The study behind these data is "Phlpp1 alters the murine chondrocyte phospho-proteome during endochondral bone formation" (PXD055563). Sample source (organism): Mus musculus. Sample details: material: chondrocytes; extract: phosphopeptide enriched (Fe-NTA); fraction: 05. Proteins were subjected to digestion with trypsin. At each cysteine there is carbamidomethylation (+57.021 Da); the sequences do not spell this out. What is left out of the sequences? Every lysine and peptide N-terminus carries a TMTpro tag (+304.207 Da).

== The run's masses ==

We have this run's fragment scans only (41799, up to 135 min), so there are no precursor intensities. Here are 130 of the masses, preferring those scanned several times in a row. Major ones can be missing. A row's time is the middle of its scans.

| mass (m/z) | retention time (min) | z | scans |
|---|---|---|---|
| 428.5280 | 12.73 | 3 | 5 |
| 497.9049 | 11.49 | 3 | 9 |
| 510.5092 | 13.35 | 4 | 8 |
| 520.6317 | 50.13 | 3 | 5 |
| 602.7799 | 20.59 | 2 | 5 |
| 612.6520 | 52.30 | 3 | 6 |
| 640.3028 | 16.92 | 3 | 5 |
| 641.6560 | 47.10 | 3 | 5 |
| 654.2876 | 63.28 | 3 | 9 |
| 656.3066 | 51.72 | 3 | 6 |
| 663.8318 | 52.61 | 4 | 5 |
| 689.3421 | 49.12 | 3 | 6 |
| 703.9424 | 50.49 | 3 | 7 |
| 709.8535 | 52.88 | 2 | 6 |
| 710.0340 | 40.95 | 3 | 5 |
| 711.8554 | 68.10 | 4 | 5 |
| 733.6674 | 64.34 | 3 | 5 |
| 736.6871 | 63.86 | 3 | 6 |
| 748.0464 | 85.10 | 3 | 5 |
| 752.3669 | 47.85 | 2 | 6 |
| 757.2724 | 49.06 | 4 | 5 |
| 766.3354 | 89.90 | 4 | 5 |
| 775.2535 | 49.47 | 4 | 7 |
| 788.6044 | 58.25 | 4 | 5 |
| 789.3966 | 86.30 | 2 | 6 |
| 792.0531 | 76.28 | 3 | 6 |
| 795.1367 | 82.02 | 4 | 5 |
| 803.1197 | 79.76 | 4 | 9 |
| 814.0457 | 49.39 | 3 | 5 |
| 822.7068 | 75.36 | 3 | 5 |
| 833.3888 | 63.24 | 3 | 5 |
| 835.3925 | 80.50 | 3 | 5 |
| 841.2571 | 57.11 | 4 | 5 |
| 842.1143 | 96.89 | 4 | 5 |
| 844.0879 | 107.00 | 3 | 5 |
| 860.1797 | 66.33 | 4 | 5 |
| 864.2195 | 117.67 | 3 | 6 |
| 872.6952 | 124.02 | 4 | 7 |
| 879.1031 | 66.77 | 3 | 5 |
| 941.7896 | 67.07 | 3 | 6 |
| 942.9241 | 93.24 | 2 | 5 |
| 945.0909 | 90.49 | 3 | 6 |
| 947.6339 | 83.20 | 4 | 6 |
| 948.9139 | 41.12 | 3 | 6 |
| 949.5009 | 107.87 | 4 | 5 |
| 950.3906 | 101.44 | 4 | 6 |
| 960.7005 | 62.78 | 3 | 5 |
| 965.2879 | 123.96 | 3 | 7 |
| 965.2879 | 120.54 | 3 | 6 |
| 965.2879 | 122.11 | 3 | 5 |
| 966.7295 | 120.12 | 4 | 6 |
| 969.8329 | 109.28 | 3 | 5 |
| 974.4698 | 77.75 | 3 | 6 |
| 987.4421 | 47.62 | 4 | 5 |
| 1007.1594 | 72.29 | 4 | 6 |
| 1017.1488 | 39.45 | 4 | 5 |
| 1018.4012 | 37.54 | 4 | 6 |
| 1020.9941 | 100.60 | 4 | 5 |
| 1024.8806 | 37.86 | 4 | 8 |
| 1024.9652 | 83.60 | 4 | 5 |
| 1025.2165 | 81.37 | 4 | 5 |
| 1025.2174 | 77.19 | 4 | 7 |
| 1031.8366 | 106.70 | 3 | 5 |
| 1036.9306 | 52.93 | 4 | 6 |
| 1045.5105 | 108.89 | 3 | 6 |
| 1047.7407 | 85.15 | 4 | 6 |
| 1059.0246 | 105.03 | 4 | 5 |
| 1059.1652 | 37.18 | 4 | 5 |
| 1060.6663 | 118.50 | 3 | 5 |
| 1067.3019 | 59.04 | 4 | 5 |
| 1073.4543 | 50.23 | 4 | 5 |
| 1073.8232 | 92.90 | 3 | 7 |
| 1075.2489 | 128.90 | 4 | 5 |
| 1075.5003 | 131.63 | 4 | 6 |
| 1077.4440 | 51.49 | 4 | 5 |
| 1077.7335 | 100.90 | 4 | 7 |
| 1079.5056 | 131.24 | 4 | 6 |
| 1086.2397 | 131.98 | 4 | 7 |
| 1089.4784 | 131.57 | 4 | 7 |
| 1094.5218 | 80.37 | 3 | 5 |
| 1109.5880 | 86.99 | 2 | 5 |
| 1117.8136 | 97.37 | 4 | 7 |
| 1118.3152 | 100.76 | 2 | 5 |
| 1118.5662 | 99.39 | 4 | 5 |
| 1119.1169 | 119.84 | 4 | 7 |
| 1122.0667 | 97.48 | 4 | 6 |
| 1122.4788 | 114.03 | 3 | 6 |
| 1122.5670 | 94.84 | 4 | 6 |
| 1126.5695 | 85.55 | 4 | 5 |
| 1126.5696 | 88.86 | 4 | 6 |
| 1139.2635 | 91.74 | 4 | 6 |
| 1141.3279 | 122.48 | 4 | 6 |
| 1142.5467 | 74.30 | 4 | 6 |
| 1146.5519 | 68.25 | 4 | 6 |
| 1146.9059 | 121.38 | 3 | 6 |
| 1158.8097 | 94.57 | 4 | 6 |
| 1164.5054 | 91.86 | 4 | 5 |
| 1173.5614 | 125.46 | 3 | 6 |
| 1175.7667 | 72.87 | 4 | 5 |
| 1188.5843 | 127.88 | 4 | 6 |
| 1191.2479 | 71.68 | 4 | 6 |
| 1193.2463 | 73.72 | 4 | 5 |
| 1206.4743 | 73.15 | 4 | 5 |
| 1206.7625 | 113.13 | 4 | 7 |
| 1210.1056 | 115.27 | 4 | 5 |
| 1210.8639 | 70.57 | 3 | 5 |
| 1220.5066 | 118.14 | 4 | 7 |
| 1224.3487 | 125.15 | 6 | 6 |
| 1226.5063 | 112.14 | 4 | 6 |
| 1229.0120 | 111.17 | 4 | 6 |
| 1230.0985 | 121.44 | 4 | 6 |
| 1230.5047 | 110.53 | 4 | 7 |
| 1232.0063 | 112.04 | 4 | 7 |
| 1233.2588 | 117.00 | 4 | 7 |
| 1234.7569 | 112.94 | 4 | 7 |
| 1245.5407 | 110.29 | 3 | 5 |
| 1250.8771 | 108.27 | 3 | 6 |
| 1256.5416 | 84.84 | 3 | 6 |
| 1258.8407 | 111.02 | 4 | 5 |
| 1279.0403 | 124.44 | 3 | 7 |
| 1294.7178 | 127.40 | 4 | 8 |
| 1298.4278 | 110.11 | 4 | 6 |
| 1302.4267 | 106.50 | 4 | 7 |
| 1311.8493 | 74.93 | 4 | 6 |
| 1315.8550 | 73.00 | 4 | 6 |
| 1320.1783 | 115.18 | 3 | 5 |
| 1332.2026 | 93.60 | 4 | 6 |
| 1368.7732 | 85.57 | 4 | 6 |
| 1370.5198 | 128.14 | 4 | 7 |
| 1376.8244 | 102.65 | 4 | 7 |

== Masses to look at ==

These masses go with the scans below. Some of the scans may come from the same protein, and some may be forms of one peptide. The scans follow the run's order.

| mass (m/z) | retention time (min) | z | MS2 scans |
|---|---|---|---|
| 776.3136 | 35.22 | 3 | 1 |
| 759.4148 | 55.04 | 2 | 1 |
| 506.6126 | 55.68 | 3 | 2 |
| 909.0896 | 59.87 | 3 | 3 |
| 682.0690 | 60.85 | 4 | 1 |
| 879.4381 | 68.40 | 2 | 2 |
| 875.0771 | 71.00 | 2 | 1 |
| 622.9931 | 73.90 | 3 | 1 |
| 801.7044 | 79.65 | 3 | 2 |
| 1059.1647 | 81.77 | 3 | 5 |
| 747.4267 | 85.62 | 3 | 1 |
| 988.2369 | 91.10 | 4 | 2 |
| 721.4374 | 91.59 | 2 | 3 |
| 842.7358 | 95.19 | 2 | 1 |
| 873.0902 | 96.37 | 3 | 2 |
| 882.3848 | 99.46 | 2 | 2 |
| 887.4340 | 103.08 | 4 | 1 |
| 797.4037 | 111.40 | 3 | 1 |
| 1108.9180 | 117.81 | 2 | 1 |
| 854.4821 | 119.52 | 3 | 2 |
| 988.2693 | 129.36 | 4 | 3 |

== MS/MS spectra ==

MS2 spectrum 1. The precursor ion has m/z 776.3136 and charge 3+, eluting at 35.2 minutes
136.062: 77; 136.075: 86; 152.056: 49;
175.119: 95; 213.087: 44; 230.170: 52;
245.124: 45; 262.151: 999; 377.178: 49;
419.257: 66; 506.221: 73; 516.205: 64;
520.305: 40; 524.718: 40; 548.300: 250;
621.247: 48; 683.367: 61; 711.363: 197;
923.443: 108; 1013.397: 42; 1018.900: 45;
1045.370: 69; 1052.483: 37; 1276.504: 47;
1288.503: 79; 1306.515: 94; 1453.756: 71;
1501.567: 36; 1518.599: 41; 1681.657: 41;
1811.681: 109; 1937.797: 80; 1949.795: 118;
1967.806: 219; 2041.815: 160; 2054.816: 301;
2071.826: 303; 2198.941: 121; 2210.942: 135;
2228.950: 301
First choice: NEYPDEESS[+79.9663]DRDEDSR
Assignment confidence: 55%
Also possible: NEYPDEES[+79.9663]SDRDEDSR - 45%
The doubt is over which residue is modified.
From: Probable RNA polymerase II nuclear localization protein SLC7A6OS (Slc7a6os, Q7TPE5)
Ion assignments (top candidate): 136.075 = imm. Y, 175.119 = y1, 213.087 = internal-PD, 245.124 = y2-NH3, 262.151 = y2, 377.178 = y3, 419.257 = b1, 506.221 = y4, 516.205 = internal-DRDE, 520.305 = a2, 524.718 = y9-H3PO4²⁺, 548.300 = b2, 621.247 = y5, 683.367 = a3, 711.363 = b3, 923.443 = b5, 1052.483 = b6, 1306.515 = y11-H3PO4, 1518.599 = y13-H3PO4, 1681.657 = y14-H3PO4, 1967.806 = b14-H3PO4

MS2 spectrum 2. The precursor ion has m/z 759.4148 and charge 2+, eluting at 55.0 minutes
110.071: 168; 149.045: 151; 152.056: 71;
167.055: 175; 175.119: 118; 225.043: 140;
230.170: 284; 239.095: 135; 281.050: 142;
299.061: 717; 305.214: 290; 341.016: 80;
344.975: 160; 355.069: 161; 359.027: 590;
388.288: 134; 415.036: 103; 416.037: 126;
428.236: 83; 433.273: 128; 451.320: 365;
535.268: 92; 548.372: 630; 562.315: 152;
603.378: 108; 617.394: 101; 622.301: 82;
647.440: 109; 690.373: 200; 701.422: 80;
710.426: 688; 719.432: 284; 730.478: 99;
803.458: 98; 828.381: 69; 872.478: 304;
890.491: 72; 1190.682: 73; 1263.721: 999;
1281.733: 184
First choice: QEQLS[+79.9663]PK
Assignment confidence: 99%
From: Nuclear receptor coactivator 3 (Ncoa3, O09000)
Ion assignments: 305.214 = whole tag, 433.273 = b1, 451.320 = y1, 548.372 = y2, 562.315 = b2, 617.394 = y3-H3PO4, 690.373 = b3, 710.426 = prec-H3PO4²⁺, 730.478 = y4-H3PO4, 803.458 = b4, 872.478 = b5-H3PO4

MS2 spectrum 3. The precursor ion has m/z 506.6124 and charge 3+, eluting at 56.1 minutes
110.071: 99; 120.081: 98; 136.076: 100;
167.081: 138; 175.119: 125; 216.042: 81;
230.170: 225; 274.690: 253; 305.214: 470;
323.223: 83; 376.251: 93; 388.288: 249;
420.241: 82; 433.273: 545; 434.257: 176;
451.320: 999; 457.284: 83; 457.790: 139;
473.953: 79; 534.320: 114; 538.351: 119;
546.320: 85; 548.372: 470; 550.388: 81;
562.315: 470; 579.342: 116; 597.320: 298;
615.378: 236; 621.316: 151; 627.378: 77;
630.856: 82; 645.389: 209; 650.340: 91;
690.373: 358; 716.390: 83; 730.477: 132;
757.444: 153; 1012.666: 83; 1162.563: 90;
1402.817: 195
Same neutral mass as scan 2, at another charge. Recurring here: that scan's b1, b2, b3, y1 and y2.
First choice: QEQLS[+79.9663]PK
Assignment confidence: 99%
From: Nuclear receptor coactivator 3 (Ncoa3, O09000)
Ion assignments: 274.690 = y2²⁺, 305.214 = whole tag, 433.273 = b1, 451.320 = y1, 473.953 = prec-H3PO4³⁺, 534.320 = a2, 548.372 = y2, 562.315 = b2, 690.373 = b3, 730.477 = y4-H3PO4

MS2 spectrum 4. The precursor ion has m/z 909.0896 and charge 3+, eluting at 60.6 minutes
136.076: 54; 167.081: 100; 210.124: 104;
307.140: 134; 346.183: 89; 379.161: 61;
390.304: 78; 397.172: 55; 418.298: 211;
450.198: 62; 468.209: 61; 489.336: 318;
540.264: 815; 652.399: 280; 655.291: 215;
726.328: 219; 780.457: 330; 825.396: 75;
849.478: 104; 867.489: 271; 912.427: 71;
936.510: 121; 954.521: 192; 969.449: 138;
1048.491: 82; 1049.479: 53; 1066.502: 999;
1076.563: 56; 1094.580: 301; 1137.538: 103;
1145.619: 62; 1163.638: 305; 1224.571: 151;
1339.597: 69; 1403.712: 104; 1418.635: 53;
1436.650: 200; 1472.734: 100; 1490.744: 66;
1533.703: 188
First choice: IAYQSSASPPDS[+79.9663]APGSVAN[+0.9840]GHGGGR
Assignment confidence: 90%
From: Ubiquitin-associated protein 2 (Ubap2, Q91VX2)
Ion assignments: 136.076 = imm. Y, 346.183 = y4, 379.161 = internal-YQS, 390.304 = a1, 397.172 = internal-SPPD, 418.298 = b1, 450.198 = internal-AYQS, 489.336 = b2, 540.264 = y6, 652.399 = b3, 655.291 = y7, 726.328 = y8, 780.457 = b4, 825.396 = y9, 849.478 = b5-H2O, 867.489 = b5, 912.427 = y10, 936.510 = b6-H2O, 954.521 = b6, 969.449 = y11, 1048.491 = y12-H2O, 1049.479 = y12-NH3, 1066.502 = y12, 1094.580 = b8-H2O, 1137.538 = y13, 1403.712 = b11-H2O, 1418.635 = y16-H3PO4, 1490.744 = b12-H3PO4

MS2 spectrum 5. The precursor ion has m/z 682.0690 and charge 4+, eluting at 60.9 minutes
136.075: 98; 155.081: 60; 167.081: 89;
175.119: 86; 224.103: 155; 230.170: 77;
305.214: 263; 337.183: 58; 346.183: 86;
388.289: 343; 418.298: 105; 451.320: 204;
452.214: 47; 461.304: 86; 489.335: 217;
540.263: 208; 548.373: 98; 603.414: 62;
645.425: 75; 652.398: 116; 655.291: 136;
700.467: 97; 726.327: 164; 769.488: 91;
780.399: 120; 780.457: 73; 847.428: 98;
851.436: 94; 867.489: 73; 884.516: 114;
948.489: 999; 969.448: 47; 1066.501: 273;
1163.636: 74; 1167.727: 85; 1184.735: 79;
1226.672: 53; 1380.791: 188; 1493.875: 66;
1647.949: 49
The same neutral mass as scan 4, in a different charge state and at about the same time. A modification may sit on another residue here, which would move the fragments between the two sites. The peaks in common include scan 4's b4, b5, y4, y6, y7, y8, y11 and y12.
First choice: IAYQSSAS[+79.9663]PPDSAPGSVAN[+0.9840]GHGGGR
Assignment confidence: 80%
From: Ubiquitin-associated protein 2 (Ubap2, Q91VX2), if the peptide is right
Ion assignments: 136.075 = imm. Y, 175.119 = y1, 305.214 = whole tag, 346.183 = y4, 418.298 = b1, 489.335 = b2, 540.263 = y6, 652.398 = b3, 655.291 = y7, 726.327 = y8, 780.457 = b4, 867.489 = b5, 969.448 = y11, 1066.501 = y12

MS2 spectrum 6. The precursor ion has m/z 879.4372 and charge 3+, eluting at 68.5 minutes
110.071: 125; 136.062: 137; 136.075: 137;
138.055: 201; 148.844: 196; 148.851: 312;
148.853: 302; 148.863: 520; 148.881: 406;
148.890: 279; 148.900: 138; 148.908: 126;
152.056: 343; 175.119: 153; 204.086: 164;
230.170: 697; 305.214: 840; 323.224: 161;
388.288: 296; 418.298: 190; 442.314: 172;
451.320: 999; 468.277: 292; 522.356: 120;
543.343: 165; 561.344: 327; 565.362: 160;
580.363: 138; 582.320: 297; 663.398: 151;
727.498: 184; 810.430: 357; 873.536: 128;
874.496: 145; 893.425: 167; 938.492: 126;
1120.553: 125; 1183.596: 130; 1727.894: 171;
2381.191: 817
First choice: unidentified

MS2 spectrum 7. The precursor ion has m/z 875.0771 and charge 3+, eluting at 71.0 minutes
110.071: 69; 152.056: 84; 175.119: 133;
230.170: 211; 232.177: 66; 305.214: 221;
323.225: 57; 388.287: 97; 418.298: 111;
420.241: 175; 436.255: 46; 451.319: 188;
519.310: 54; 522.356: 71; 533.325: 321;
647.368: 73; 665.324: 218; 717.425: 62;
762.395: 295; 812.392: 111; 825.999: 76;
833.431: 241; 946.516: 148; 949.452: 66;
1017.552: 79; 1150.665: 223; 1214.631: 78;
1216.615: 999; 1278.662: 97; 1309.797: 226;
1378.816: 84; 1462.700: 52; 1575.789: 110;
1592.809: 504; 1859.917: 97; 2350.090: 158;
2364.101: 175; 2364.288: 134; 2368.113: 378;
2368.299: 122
First choice: MNDFHIS[+79.9663]DDEEKNSPR picked at isotope +1
Assignment confidence: 90%
From: Microtubule-associated protein 9 (Map9, Q3TRR0)
Ion assignments: 110.071 = imm. H, 175.119 = y1, 305.214 = whole tag, 436.255 = b1, 665.324 = b3, 812.392 = b4, 949.452 = b5, 1278.662 = y8, 1462.700 = y10-H3PO4, 1575.789 = y11-H3PO4, 1859.917 = y13-H3PO4

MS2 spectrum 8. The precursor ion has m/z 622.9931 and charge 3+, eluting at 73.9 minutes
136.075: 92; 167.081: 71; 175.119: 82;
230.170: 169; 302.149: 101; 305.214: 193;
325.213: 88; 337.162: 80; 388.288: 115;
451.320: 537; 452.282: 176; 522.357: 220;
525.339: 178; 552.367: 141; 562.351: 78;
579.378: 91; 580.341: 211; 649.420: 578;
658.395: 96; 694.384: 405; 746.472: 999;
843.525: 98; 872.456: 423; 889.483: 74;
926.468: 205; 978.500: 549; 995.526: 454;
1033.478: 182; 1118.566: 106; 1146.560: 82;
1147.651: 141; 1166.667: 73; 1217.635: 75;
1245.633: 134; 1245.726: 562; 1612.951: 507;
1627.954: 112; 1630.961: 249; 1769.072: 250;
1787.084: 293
First choice: FQNYS[+79.9663]PPPTK
Assignment confidence: 99%
From: E3 ubiquitin-protein ligase SH3RF2 (Sh3rf2, Q8BZT2)
Ion assignments: 136.075 = imm. Y, 305.214 = whole tag, 325.213 = y3²⁺, 451.320 = y1, 452.282 = b1, 552.367 = y2, 580.341 = b2, 649.420 = y3, 694.384 = b3, 746.472 = y4, 843.525 = y5, 926.468 = b5-H3PO4, 1217.635 = b8-H3PO4

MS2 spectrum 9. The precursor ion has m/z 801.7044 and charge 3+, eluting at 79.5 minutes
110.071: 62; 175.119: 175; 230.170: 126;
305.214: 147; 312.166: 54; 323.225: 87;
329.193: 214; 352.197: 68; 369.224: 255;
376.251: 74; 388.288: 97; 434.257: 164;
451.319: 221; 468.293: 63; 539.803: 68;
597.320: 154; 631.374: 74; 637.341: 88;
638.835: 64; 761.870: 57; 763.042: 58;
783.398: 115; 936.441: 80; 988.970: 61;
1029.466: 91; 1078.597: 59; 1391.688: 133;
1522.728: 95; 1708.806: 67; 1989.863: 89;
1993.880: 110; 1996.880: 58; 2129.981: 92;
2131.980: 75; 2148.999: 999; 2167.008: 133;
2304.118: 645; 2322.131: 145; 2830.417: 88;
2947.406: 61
First choice: EYWMDS[+79.9663]EGEMKPGR
Assignment confidence: 99%
From: Activated RNA polymerase II transcriptional coactivator p15 (Sub1, P11031)
Ion assignments: 175.119 = y1, 305.214 = whole tag, 312.166 = y3-NH3, 329.193 = y3, 434.257 = b1, 539.803 = y7²⁺, 597.320 = b2, 638.835 = y9-H3PO4²⁺, 761.870 = y11-H3PO4²⁺, 783.398 = b3, 936.441 = y13-H3PO4²⁺, 988.970 = b11-H3PO4²⁺, 1029.466 = b5, 1078.597 = y7, 1391.688 = y10-H3PO4, 1522.728 = y11-H3PO4, 1708.806 = y12-H3PO4

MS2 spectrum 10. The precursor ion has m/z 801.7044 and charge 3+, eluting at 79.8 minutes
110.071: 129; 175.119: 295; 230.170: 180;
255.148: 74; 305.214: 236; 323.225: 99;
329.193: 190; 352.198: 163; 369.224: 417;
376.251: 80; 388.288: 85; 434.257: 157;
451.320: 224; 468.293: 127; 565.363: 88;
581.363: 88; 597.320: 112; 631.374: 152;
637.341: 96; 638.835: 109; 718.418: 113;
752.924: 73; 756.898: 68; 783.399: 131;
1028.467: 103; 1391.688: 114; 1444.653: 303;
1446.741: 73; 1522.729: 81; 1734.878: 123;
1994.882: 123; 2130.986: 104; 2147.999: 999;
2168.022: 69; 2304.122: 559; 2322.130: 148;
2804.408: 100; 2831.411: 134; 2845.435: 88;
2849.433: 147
The same precursor as scan 9 and at about the same time. The peaks in common include that scan's b1, b2, b3, y1 and y3.
First choice: EYWMDS[+79.9663]EGEMKPGR
Assignment confidence: 99%
From: Activated RNA polymerase II transcriptional coactivator p15 (Sub1, P11031)
Ion assignments: 175.119 = y1, 305.214 = whole tag, 329.193 = y3, 434.257 = b1, 597.320 = b2, 638.835 = y9-H3PO4²⁺, 783.399 = b3, 1391.688 = y10-H3PO4, 1522.729 = y11-H3PO4

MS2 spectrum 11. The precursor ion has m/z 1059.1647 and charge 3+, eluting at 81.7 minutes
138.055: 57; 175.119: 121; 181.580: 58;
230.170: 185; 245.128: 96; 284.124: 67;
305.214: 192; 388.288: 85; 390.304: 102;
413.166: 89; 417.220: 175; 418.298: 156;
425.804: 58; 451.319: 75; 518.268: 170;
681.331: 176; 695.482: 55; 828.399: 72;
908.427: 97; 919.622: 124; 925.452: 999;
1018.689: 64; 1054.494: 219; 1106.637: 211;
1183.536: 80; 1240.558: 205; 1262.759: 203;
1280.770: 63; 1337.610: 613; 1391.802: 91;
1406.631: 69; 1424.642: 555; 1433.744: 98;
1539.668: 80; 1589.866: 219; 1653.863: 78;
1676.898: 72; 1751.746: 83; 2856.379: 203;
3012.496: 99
First choice: LKS[+79.9663]VEDEM[+15.9949]DSPGEEPFYTGQGR
Assignment confidence: 99%
From: Nuclear factor 1 A-type (Nfia, Q02780)
Ion assignments: 175.119 = y1, 245.128 = internal-PF, 284.124 = internal-PGE, 305.214 = whole tag, 390.304 = a1, 413.166 = internal-PGEE, 417.220 = y4, 418.298 = b1, 425.804 = b2²⁺, 518.268 = y5, 681.331 = y6, 828.399 = y7, 908.427 = y8-NH3, 919.622 = b3-H3PO4, 925.452 = y8, 1018.689 = b4-H3PO4, 1054.494 = y9, 1183.536 = y10, 1240.558 = y11, 1262.759 = b6-H3PO4, 1337.610 = y12, 1391.802 = b7-H3PO4, 1406.631 = y13-H2O, 1424.642 = y13, 1539.668 = y14, 1653.863 = b9-H3PO4, 1751.746 = y16-CH4SO

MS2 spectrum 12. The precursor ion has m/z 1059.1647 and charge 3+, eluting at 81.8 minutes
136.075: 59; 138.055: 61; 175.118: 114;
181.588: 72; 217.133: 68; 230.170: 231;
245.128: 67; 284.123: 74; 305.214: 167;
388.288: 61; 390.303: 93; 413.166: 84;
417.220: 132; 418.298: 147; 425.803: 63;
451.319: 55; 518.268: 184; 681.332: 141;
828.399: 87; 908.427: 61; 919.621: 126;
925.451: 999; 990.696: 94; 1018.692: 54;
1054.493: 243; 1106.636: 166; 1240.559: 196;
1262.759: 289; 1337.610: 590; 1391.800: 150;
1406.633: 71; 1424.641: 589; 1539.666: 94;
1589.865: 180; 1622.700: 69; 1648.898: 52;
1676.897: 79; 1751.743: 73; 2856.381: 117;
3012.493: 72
Same precursor as scan 11 and at about the same time. Shared peaks include scan 11's y6, y7, y8, y9, y11, y12, y13 and y14.
First choice: LKS[+79.9663]VEDEM[+15.9949]DSPGEEPFYTGQGR
Assignment confidence: 99%
From: Nuclear factor 1 A-type (Nfia, Q02780)
Ion assignments: 136.075 = imm. Y, 175.118 = y1, 217.133 = internal-PF-CO, 245.128 = internal-PF, 284.123 = internal-PGE, 305.214 = whole tag, 390.303 = a1, 413.166 = internal-PGEE, 417.220 = y4, 418.298 = b1, 425.803 = b2²⁺, 518.268 = y5, 681.332 = y6, 828.399 = y7, 908.427 = y8-NH3, 919.621 = b3-H3PO4, 925.451 = y8, 1018.692 = b4-H3PO4, 1054.493 = y9, 1240.559 = y11, 1262.759 = b6-H3PO4, 1337.610 = y12, 1391.800 = b7-H3PO4, 1406.633 = y13-H2O, 1424.641 = y13, 1539.666 = y14, 1622.700 = y15-CH4SO, 1751.743 = y16-CH4SO

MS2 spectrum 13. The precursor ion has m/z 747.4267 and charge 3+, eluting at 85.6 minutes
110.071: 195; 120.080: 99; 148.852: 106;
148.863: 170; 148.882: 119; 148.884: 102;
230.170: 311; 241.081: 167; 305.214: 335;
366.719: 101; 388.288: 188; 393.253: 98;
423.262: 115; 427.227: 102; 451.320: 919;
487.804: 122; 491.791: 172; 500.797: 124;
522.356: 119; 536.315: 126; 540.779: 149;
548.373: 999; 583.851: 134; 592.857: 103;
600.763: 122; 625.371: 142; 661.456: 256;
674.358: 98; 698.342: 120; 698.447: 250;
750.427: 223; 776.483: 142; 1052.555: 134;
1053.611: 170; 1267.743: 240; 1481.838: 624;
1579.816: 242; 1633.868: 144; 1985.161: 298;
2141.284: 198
First choice: TRTS[+79.9663]LHALTVDLPK
Assignment confidence: 45%
Also possible: T[+79.9663]RTSLHALTVDLPK - 30%; TRT[+79.9663]SLHALTVDLPK - 25%
The doubt is over which residue is modified.
From: FERM, RhoGEF and pleckstrin domain protein 2 (Farp2, D3Z4C0)
Ion assignments (top candidate): 110.071 = imm. H, 305.214 = whole tag, 366.719 = b4-H3PO4²⁺, 423.262 = b5-H3PO4²⁺, 451.320 = y1, 491.791 = b6-H3PO4²⁺, 540.779 = b6²⁺, 548.373 = y2, 583.851 = b8-H3PO4²⁺, 661.456 = y3, 674.358 = b9-H2O²⁺, 776.483 = y4, 1053.611 = b7-H3PO4, 1267.743 = b9-H3PO4, 1481.838 = b11-H3PO4, 1579.816 = b11

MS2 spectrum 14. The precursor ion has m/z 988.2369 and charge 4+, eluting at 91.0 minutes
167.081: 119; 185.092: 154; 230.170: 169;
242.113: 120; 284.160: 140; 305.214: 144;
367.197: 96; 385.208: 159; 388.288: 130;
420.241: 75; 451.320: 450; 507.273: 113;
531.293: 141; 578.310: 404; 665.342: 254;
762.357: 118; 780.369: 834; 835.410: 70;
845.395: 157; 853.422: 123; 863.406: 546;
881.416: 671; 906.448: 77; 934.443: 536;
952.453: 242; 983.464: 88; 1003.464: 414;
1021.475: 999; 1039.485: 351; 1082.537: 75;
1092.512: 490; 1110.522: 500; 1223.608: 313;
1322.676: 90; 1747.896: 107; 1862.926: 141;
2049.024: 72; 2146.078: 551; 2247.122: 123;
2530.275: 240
First choice: DSASDTASAIVPSVTPSVDS[+79.9663]DDESFSKDK
Assignment confidence: 40%
Also possible: DSASDTASAIVPSVTPSVDSDDESFS[+79.9663]KDK - 25%; DSASDTASAIVPSVTPSVDSDDES[+79.9663]FSKDK - 20%; DSASDTASAIVPSVTPS[+79.9663]VDSDDESFSKDK - 5%
The doubt is over which residue is modified.
From: Rab11 family-interacting protein 1 (Rab11fip1, E9Q8L9)
Ion assignments (top candidate): 167.081 = internal-PS-H2O, 185.092 = internal-PS, 284.160 = internal-VPS, 305.214 = whole tag, 385.208 = internal-PSVT, 420.241 = b1, 451.320 = y1, 507.273 = b2, 578.310 = b3, 665.342 = b4, 762.357 = b5-H2O, 780.369 = b5, 853.422 = a6, 863.406 = b6-H2O, 881.416 = b6, 934.443 = b7-H2O, 952.453 = b7, 1021.475 = b8-H2O, 1039.485 = b8, 1092.512 = b9-H2O, 1110.522 = b9, 1223.608 = b10, 1322.676 = b11, 1747.896 = y10-H3PO4, 1862.926 = y11-H3PO4, 2049.024 = y13-H3PO4, 2146.078 = y14-H3PO4, 2247.122 = y15-H3PO4, 2530.275 = y18-H3PO4

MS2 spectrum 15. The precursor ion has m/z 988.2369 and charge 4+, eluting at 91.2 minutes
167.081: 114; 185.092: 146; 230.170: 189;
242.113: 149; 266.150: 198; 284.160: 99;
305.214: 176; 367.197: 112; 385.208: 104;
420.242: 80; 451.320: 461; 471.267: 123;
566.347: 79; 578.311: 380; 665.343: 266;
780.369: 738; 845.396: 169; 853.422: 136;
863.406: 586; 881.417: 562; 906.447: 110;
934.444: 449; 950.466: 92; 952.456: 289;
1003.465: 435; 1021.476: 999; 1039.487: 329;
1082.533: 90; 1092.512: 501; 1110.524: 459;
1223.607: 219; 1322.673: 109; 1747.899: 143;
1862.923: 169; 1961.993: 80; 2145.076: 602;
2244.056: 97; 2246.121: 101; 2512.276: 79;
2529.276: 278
First choice: DSASDTASAIVPSVTPSVDS[+79.9663]DDESFSKDK
Assignment confidence: 45%
Also possible: DSASDTASAIVPSVTPSVDSDDES[+79.9663]FSKDK - 25%; DSASDTASAIVPSVTPSVDSDDESFS[+79.9663]KDK - 25%
The doubt is over which residue is modified.
From: Rab11 family-interacting protein 1 (Rab11fip1, E9Q8L9)
Ion assignments (top candidate): 167.081 = internal-PS-H2O, 185.092 = internal-PS, 266.150 = internal-VPS-H2O, 284.160 = internal-VPS, 305.214 = whole tag, 385.208 = internal-PSVT, 420.242 = b1, 451.320 = y1, 566.347 = y2, 578.311 = b3, 665.343 = b4, 780.369 = b5, 853.422 = a6, 863.406 = b6-H2O, 881.417 = b6, 934.444 = b7-H2O, 952.456 = b7, 1021.476 = b8-H2O, 1039.487 = b8, 1082.533 = a9, 1092.512 = b9-H2O, 1110.524 = b9, 1223.607 = b10, 1322.673 = b11, 1747.899 = y10-H3PO4, 1862.923 = y11-H3PO4, 1961.993 = y12-H3PO4, 2244.056 = y14

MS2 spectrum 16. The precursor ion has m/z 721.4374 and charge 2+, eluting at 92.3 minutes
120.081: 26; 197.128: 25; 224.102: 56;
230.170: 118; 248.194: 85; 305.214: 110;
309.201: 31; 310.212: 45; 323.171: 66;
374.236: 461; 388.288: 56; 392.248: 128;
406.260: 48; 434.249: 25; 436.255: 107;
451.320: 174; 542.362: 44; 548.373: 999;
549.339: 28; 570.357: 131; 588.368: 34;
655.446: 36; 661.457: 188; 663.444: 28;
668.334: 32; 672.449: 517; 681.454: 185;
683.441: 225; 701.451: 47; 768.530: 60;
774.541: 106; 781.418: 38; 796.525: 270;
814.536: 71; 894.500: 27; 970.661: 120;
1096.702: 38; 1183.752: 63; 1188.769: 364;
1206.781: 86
First choice: S[+79.9663]PVLLPK
Assignment confidence: 99%
From: Protein bicaudal D homolog 2 (Bicd2, Q921C5)
Ion assignments: 197.128 = internal-PV, 305.214 = whole tag, 310.212 = internal-PVL, 451.320 = y1, 548.373 = y2, 570.357 = b3-H3PO4, 661.457 = y3, 668.334 = b3, 672.449 = prec-H3PO4²⁺, 683.441 = b4-H3PO4, 774.541 = y4, 781.418 = b4, 796.525 = b5-H3PO4, 894.500 = b5, 970.661 = y6

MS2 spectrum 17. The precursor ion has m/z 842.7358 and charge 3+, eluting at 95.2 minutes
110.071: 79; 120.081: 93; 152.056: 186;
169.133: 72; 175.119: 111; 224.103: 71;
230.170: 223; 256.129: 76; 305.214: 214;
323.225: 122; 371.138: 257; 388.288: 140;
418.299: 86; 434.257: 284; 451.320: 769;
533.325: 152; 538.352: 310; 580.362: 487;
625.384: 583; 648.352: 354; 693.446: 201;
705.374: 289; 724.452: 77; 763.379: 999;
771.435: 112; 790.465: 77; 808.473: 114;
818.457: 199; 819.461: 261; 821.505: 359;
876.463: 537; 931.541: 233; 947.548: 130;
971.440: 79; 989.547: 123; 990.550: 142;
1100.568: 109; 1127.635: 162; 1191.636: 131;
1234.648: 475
First choice: EVDDILGEGSDDS[+79.9663]DIEK picked at isotope +2
Assignment confidence: 60%
Also possible: EVDDILGEGS[+79.9663]DDSDIEK picked at isotope +2 - 40%
The doubt is over which residue is modified.
From: RNA polymerase II subunit A C-terminal domain phosphatase (Ctdp1, Q7TSG2)
Ion assignments (top candidate): 305.214 = whole tag, 434.257 = b1, 451.320 = y1, 533.325 = b2, 580.362 = y2, 648.352 = b3, 693.446 = y3, 763.379 = b4, 790.465 = y4-H2O, 808.473 = y4, 876.463 = b5, 989.547 = b6, 990.550 = b6 13C

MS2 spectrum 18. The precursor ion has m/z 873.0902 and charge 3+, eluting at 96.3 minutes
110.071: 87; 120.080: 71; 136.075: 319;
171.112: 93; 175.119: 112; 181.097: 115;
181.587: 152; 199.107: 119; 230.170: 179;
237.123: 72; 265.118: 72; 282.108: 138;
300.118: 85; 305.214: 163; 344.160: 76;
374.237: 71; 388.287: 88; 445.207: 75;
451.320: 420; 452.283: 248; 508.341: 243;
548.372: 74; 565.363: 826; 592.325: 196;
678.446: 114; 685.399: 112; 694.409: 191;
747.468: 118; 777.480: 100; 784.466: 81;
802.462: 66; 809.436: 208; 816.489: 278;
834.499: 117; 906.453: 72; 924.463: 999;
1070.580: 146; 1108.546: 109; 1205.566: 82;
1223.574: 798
First choice: FLEDDPSDPTYTSS[+79.9663]LGGK
Assignment confidence: 85%
Also possible: FLEDDPSDPTYTS[+79.9663]SLGGK - 10%
The doubt is over which residue is modified.
From: Ephrin type-B receptor 3 (Ephb3, P54754)
Ion assignments (top candidate): 120.080 = imm. F, 136.075 = imm. Y, 171.112 = internal-LG, 181.097 = internal-PT-H2O, 199.107 = internal-PT, 237.123 = internal-TY-CO, 265.118 = internal-TY, 282.108 = internal-DPS-H2O, 300.118 = internal-DPS, 305.214 = whole tag, 374.237 = y5-H3PO4²⁺, 451.320 = y1, 452.283 = b1, 508.341 = y2, 565.363 = b2, 678.446 = y4, 694.409 = b3, 747.468 = y5-H3PO4, 809.436 = b4, 834.499 = y6-H3PO4, 906.453 = b5-H2O, 924.463 = b5, 1108.546 = b7, 1205.566 = b8-H2O, 1223.574 = b8

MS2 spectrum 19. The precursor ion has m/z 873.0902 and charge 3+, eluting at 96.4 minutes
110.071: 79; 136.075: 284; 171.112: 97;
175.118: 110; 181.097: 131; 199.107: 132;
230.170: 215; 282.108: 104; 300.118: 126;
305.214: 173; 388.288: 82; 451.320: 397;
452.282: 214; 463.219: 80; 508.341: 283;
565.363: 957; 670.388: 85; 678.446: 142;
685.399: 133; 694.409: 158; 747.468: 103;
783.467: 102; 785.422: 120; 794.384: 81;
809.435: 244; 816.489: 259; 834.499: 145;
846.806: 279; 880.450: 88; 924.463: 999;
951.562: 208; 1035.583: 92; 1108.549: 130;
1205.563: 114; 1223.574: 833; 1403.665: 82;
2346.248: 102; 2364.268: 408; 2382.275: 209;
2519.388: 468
The same precursor as scan 18 and at about the same time. Recurring here: scan 18's b3, b4, b5, b7, b8, y1, y2 and y4.
First choice: FLEDDPSDPTYTSS[+79.9663]LGGK
Assignment confidence: 80%
Also possible: FLEDDPSDPTYTS[+79.9663]SLGGK - 15%
The doubt is over which residue is modified.
From: Ephrin type-B receptor 3 (Ephb3, P54754)
Ion assignments (top candidate): 136.075 = imm. Y, 171.112 = internal-LG, 181.097 = internal-PT-H2O, 199.107 = internal-PT, 282.108 = internal-DPS-H2O, 300.118 = internal-DPS, 305.214 = whole tag, 451.320 = y1, 452.282 = b1, 463.219 = internal-PTYT, 508.341 = y2, 565.363 = b2, 678.446 = y4, 694.409 = b3, 747.468 = y5-H3PO4, 809.435 = b4, 834.499 = y6-H3PO4, 924.463 = b5, 1108.549 = b7, 1205.563 = b8-H2O, 1223.574 = b8, 1403.665 = b10-H2O

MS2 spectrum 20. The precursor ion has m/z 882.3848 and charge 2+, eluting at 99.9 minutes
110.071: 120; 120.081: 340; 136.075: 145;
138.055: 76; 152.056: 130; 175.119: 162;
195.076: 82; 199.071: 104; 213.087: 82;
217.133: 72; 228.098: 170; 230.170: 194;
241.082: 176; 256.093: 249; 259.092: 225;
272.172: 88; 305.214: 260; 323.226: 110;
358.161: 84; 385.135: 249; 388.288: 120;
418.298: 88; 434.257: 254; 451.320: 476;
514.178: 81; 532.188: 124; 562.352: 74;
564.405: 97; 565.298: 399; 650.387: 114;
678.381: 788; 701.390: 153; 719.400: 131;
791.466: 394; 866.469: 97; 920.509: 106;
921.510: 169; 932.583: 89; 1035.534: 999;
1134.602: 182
First choice: no confident match

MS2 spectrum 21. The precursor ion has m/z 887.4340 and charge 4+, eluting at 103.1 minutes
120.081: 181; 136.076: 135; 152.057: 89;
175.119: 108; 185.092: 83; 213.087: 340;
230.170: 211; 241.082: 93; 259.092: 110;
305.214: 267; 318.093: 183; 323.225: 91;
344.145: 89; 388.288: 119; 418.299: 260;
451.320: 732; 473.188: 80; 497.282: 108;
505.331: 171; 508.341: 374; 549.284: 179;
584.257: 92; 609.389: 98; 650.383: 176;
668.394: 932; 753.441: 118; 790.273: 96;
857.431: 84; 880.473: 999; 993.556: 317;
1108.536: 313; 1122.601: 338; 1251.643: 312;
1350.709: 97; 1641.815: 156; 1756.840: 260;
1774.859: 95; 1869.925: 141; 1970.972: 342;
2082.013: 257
First choice: ISYPDLEEVQTLDDTERGS[+79.9663]GGFGSTGK
Assignment confidence: 50%
Also possible: ISYPDLEEVQTLDDT[+79.9663]ERGSGGFGSTGK - 35%; ISYPDLEEVQT[+79.9663]LDDTERGSGGFGSTGK - 10%
The doubt is over which residue is modified.
From: Deoxyuridine 5'-triphosphate nucleotidohydrolase (Dut, Q9CQ43)
Ion assignments (top candidate): 120.081 = imm. F, 136.076 = imm. Y, 185.092 = internal-PD-CO, 213.087 = internal-PD, 241.082 = internal-EE-H2O, 259.092 = internal-EE, 305.214 = whole tag, 344.145 = internal-LDD, 418.299 = b1, 451.320 = y1, 505.331 = b2, 508.341 = y2, 584.257 = internal-PDLEE, 609.389 = y3, 650.383 = b3-H2O, 668.394 = b3, 753.441 = y5, 880.473 = b5, 993.556 = b6, 1122.601 = b7, 1251.643 = b8, 1350.709 = b9, 1641.815 = y14-H3PO4, 1756.840 = y15-H3PO4, 1869.925 = y16-H3PO4, 1970.972 = y17-H3PO4

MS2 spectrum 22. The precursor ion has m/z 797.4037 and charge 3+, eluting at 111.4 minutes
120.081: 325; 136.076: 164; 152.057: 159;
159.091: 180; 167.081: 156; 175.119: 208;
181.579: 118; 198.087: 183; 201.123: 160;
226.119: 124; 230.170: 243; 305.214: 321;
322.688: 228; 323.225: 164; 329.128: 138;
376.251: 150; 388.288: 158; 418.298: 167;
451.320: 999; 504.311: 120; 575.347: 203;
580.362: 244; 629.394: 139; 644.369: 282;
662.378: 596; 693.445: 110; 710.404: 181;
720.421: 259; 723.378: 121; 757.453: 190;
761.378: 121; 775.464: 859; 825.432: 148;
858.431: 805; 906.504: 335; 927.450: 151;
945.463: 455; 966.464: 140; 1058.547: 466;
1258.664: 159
First choice: AQASLMQSLLSPSETS[+79.9663]SLR
Assignment confidence: 35%
Also possible: AQASLMQSLLSPSETSS[+79.9663]LR - 20%; AQASLMQSLLSPSET[+79.9663]SSLR - 20%; AQASLMQSLLSPS[+79.9663]ETSSLR - 20%
The doubt is over which residue is modified.
From: FERM, RhoGEF and pleckstrin domain protein 2 (Farp2, D3Z4C0)
Ion assignments (top candidate): 175.119 = y1, 201.123 = internal-SL, 305.214 = whole tag, 376.251 = b1, 504.311 = b2, 575.347 = b3, 644.369 = b4-H2O, 662.378 = b4, 757.453 = b5-H2O, 761.378 = y7-H3PO4, 775.464 = b5, 858.431 = y8-H3PO4, 906.504 = b6, 945.463 = y9-H3PO4, 1058.547 = y10-H3PO4, 1258.664 = y12-H3PO4

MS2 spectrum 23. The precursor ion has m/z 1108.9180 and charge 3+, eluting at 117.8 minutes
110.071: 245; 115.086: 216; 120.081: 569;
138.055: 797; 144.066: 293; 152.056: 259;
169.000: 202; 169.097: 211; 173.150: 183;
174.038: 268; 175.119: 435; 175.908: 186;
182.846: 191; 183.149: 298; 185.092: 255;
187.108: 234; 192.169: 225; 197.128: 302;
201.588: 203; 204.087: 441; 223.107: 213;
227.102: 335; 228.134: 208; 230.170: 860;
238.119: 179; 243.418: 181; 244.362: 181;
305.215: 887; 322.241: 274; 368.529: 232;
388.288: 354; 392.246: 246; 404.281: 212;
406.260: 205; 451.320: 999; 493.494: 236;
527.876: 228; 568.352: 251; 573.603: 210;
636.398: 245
First choice: none found

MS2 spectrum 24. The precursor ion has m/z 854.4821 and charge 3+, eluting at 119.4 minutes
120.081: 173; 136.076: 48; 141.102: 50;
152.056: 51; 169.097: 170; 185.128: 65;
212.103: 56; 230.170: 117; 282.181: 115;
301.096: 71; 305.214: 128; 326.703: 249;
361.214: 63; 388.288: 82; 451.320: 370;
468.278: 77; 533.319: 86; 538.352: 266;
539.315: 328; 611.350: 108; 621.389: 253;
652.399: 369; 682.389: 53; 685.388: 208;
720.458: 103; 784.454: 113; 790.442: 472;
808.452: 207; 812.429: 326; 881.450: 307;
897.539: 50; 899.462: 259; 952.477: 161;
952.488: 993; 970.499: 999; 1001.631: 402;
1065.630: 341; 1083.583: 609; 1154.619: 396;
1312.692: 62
First choice: YAICSALAASALPALVM[+15.9949]SK
Assignment confidence: 99%
From: Large ribosomal subunit protein uL4 (Rpl4, Q9D8E6)
Ion assignments: 136.076 = imm. Y, 141.102 = internal-PA-CO, 169.097 = internal-PA, 185.128 = internal-AI, 282.181 = internal-ALP, 305.214 = whole tag, 451.320 = y1, 468.278 = b1, 533.319 = y7²⁺, 538.352 = y2, 539.315 = b2, 621.389 = y3-CH4SO, 652.399 = b3, 685.388 = y3, 720.458 = y4-CH4SO, 784.454 = y4, 812.429 = b4, 881.450 = b5-H2O, 897.539 = y5, 899.462 = b5, 952.488 = b6-H2O, 970.499 = b6, 1001.631 = y7-CH4SO, 1065.630 = y7, 1083.583 = b7, 1154.619 = b8, 1312.692 = b10

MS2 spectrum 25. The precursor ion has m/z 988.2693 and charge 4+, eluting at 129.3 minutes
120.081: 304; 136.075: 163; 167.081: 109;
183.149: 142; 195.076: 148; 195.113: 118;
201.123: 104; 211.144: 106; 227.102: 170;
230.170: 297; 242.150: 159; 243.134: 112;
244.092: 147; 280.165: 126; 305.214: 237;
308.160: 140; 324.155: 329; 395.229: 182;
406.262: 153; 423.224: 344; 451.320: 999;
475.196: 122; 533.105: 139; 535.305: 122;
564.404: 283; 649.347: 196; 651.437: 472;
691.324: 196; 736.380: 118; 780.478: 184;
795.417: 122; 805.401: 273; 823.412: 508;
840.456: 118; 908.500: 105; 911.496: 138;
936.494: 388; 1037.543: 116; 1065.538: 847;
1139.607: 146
First choice: TENSSLEPPEVPS[+79.9663]PILQNEAALEVLQESIK
Assignment confidence: 90%
From: TAF5-like RNA polymerase II p300/CBP-associated factor-associated factor 65 kDa subunit 5L (Taf5l, Q91WQ5)
Ion assignments: 183.149 = internal-PI-CO, 195.113 = internal-PP, 201.123 = internal-SL, 211.144 = internal-PI, 227.102 = internal-EP, 242.150 = internal-LQ, 243.134 = internal-LE, 244.092 = internal-EN, 305.214 = whole tag, 324.155 = internal-EPP, 406.262 = b1, 423.224 = internal-PPEV, 451.320 = y1, 475.196 = internal-PS[+79.9663]PI, 535.305 = b2, 564.404 = y2, 649.347 = b3, 651.437 = y3, 736.380 = b4, 780.478 = y4, 795.417 = a5, 805.401 = b5-H2O, 823.412 = b5, 908.500 = a6, 936.494 = b6, 1037.543 = a7, 1065.538 = b7

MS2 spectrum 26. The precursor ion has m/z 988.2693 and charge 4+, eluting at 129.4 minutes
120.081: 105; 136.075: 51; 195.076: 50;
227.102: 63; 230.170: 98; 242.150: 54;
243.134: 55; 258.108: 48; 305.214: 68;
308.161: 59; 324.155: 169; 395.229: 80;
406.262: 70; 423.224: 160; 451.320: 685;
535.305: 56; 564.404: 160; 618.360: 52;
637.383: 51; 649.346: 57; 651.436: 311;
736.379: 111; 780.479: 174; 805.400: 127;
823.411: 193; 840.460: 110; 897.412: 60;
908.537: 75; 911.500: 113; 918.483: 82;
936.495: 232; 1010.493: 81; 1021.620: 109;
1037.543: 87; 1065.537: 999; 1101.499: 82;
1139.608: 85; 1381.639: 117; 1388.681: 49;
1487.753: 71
Same precursor as scan 25 and at about the same time. The peaks in common include scan 25's b4, b5, b6, b7, y1, y2, y3 and y4.
First choice: TENSSLEPPEVPS[+79.9663]PILQNEAALEVLQESIK
Assignment confidence: 99%
From: TAF5-like RNA polymerase II p300/CBP-associated factor-associated factor 65 kDa subunit 5L (Taf5l, Q91WQ5)
Ion assignments: 227.102 = internal-EP, 242.150 = internal-LQ, 243.134 = internal-LE, 258.108 = internal-QE, 305.214 = whole tag, 324.155 = internal-EPP, 406.262 = b1, 423.224 = internal-PPEV, 451.320 = y1, 535.305 = b2, 564.404 = y2, 649.346 = b3, 651.436 = y3, 736.379 = b4, 780.479 = y4, 805.400 = b5-H2O, 823.411 = b5, 908.537 = y5, 918.483 = b6-H2O, 936.495 = b6, 1021.620 = y6, 1037.543 = a7, 1065.537 = b7, 1388.681 = b10, 1487.753 = b11

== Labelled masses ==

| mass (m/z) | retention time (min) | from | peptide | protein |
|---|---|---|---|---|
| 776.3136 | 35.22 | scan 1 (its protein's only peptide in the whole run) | NEYPDEESS[+79.9663]DRDEDSR (site uncertain) | Slc7a6os (rests on one peptide) |
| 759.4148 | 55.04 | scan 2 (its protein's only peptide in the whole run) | QEQLS[+79.9663]PK | Ncoa3 (rests on one peptide) |
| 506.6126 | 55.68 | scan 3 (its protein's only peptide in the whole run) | QEQLS[+79.9663]PK | Ncoa3 (rests on one peptide) |
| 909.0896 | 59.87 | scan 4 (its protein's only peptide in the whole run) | IAYQSSASPPDS[+79.9663]APGSVAN[+0.9840]GHGGGR | Ubap2 (rests on one peptide) |
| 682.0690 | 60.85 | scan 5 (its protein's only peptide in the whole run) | IAYQSSAS[+79.9663]PPDSAPGSVAN[+0.9840]GHGGGR (uncertain) | Ubap2, if the peptide is right (rests on one peptide) |
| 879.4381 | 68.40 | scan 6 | no label | - |
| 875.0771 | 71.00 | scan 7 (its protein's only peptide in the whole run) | MNDFHIS[+79.9663]DDEEKNSPR picked at isotope +1 | Map9 (rests on one peptide) |
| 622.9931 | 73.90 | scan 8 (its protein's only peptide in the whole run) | FQNYS[+79.9663]PPPTK | Sh3rf2 (rests on one peptide) |
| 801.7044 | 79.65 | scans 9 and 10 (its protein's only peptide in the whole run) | EYWMDS[+79.9663]EGEMKPGR | Sub1 (rests on one peptide) |
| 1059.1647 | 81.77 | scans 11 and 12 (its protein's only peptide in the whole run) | LKS[+79.9663]VEDEM[+15.9949]DSPGEEPFYTGQGR | Nfia (rests on one peptide) |
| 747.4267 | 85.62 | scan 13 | TRTS[+79.9663]LHALTVDLPK (site uncertain) | Farp2 |
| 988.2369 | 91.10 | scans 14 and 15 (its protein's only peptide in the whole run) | DSASDTASAIVPSVTPSVDS[+79.9663]DDESFSKDK (site uncertain) | Rab11fip1 (rests on one peptide) |
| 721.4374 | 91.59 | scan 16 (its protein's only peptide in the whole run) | S[+79.9663]PVLLPK | Bicd2 (rests on one peptide) |
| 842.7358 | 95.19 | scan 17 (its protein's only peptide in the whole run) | EVDDILGEGSDDS[+79.9663]DIEK picked at isotope +2 (site uncertain) | Ctdp1 (rests on one peptide) |
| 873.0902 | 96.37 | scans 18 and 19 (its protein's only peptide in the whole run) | FLEDDPSDPTYTSS[+79.9663]LGGK (site uncertain) | Ephb3 (rests on one peptide) |
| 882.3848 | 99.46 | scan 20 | no label | - |
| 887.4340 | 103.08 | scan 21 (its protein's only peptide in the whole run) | ISYPDLEEVQTLDDTERGS[+79.9663]GGFGSTGK (site uncertain) | Dut (rests on one peptide) |
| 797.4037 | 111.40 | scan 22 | AQASLMQSLLSPSETS[+79.9663]SLR (site uncertain) | Farp2 |
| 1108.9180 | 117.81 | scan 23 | no label | - |
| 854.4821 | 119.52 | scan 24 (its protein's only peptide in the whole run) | YAICSALAASALPALVM[+15.9949]SK | Rpl4 (rests on one peptide) |
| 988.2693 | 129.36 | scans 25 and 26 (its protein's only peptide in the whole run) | TENSSLEPPEVPS[+79.9663]PILQNEAALEVLQESIK | Taf5l (rests on one peptide) |

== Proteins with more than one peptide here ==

- Scans 13 and 22: 2 peptides of FERM, RhoGEF and pleckstrin domain protein 2 (Farp2, D3Z4C0). These scans cover residues 372-385 and 649-667 of its 795 residues.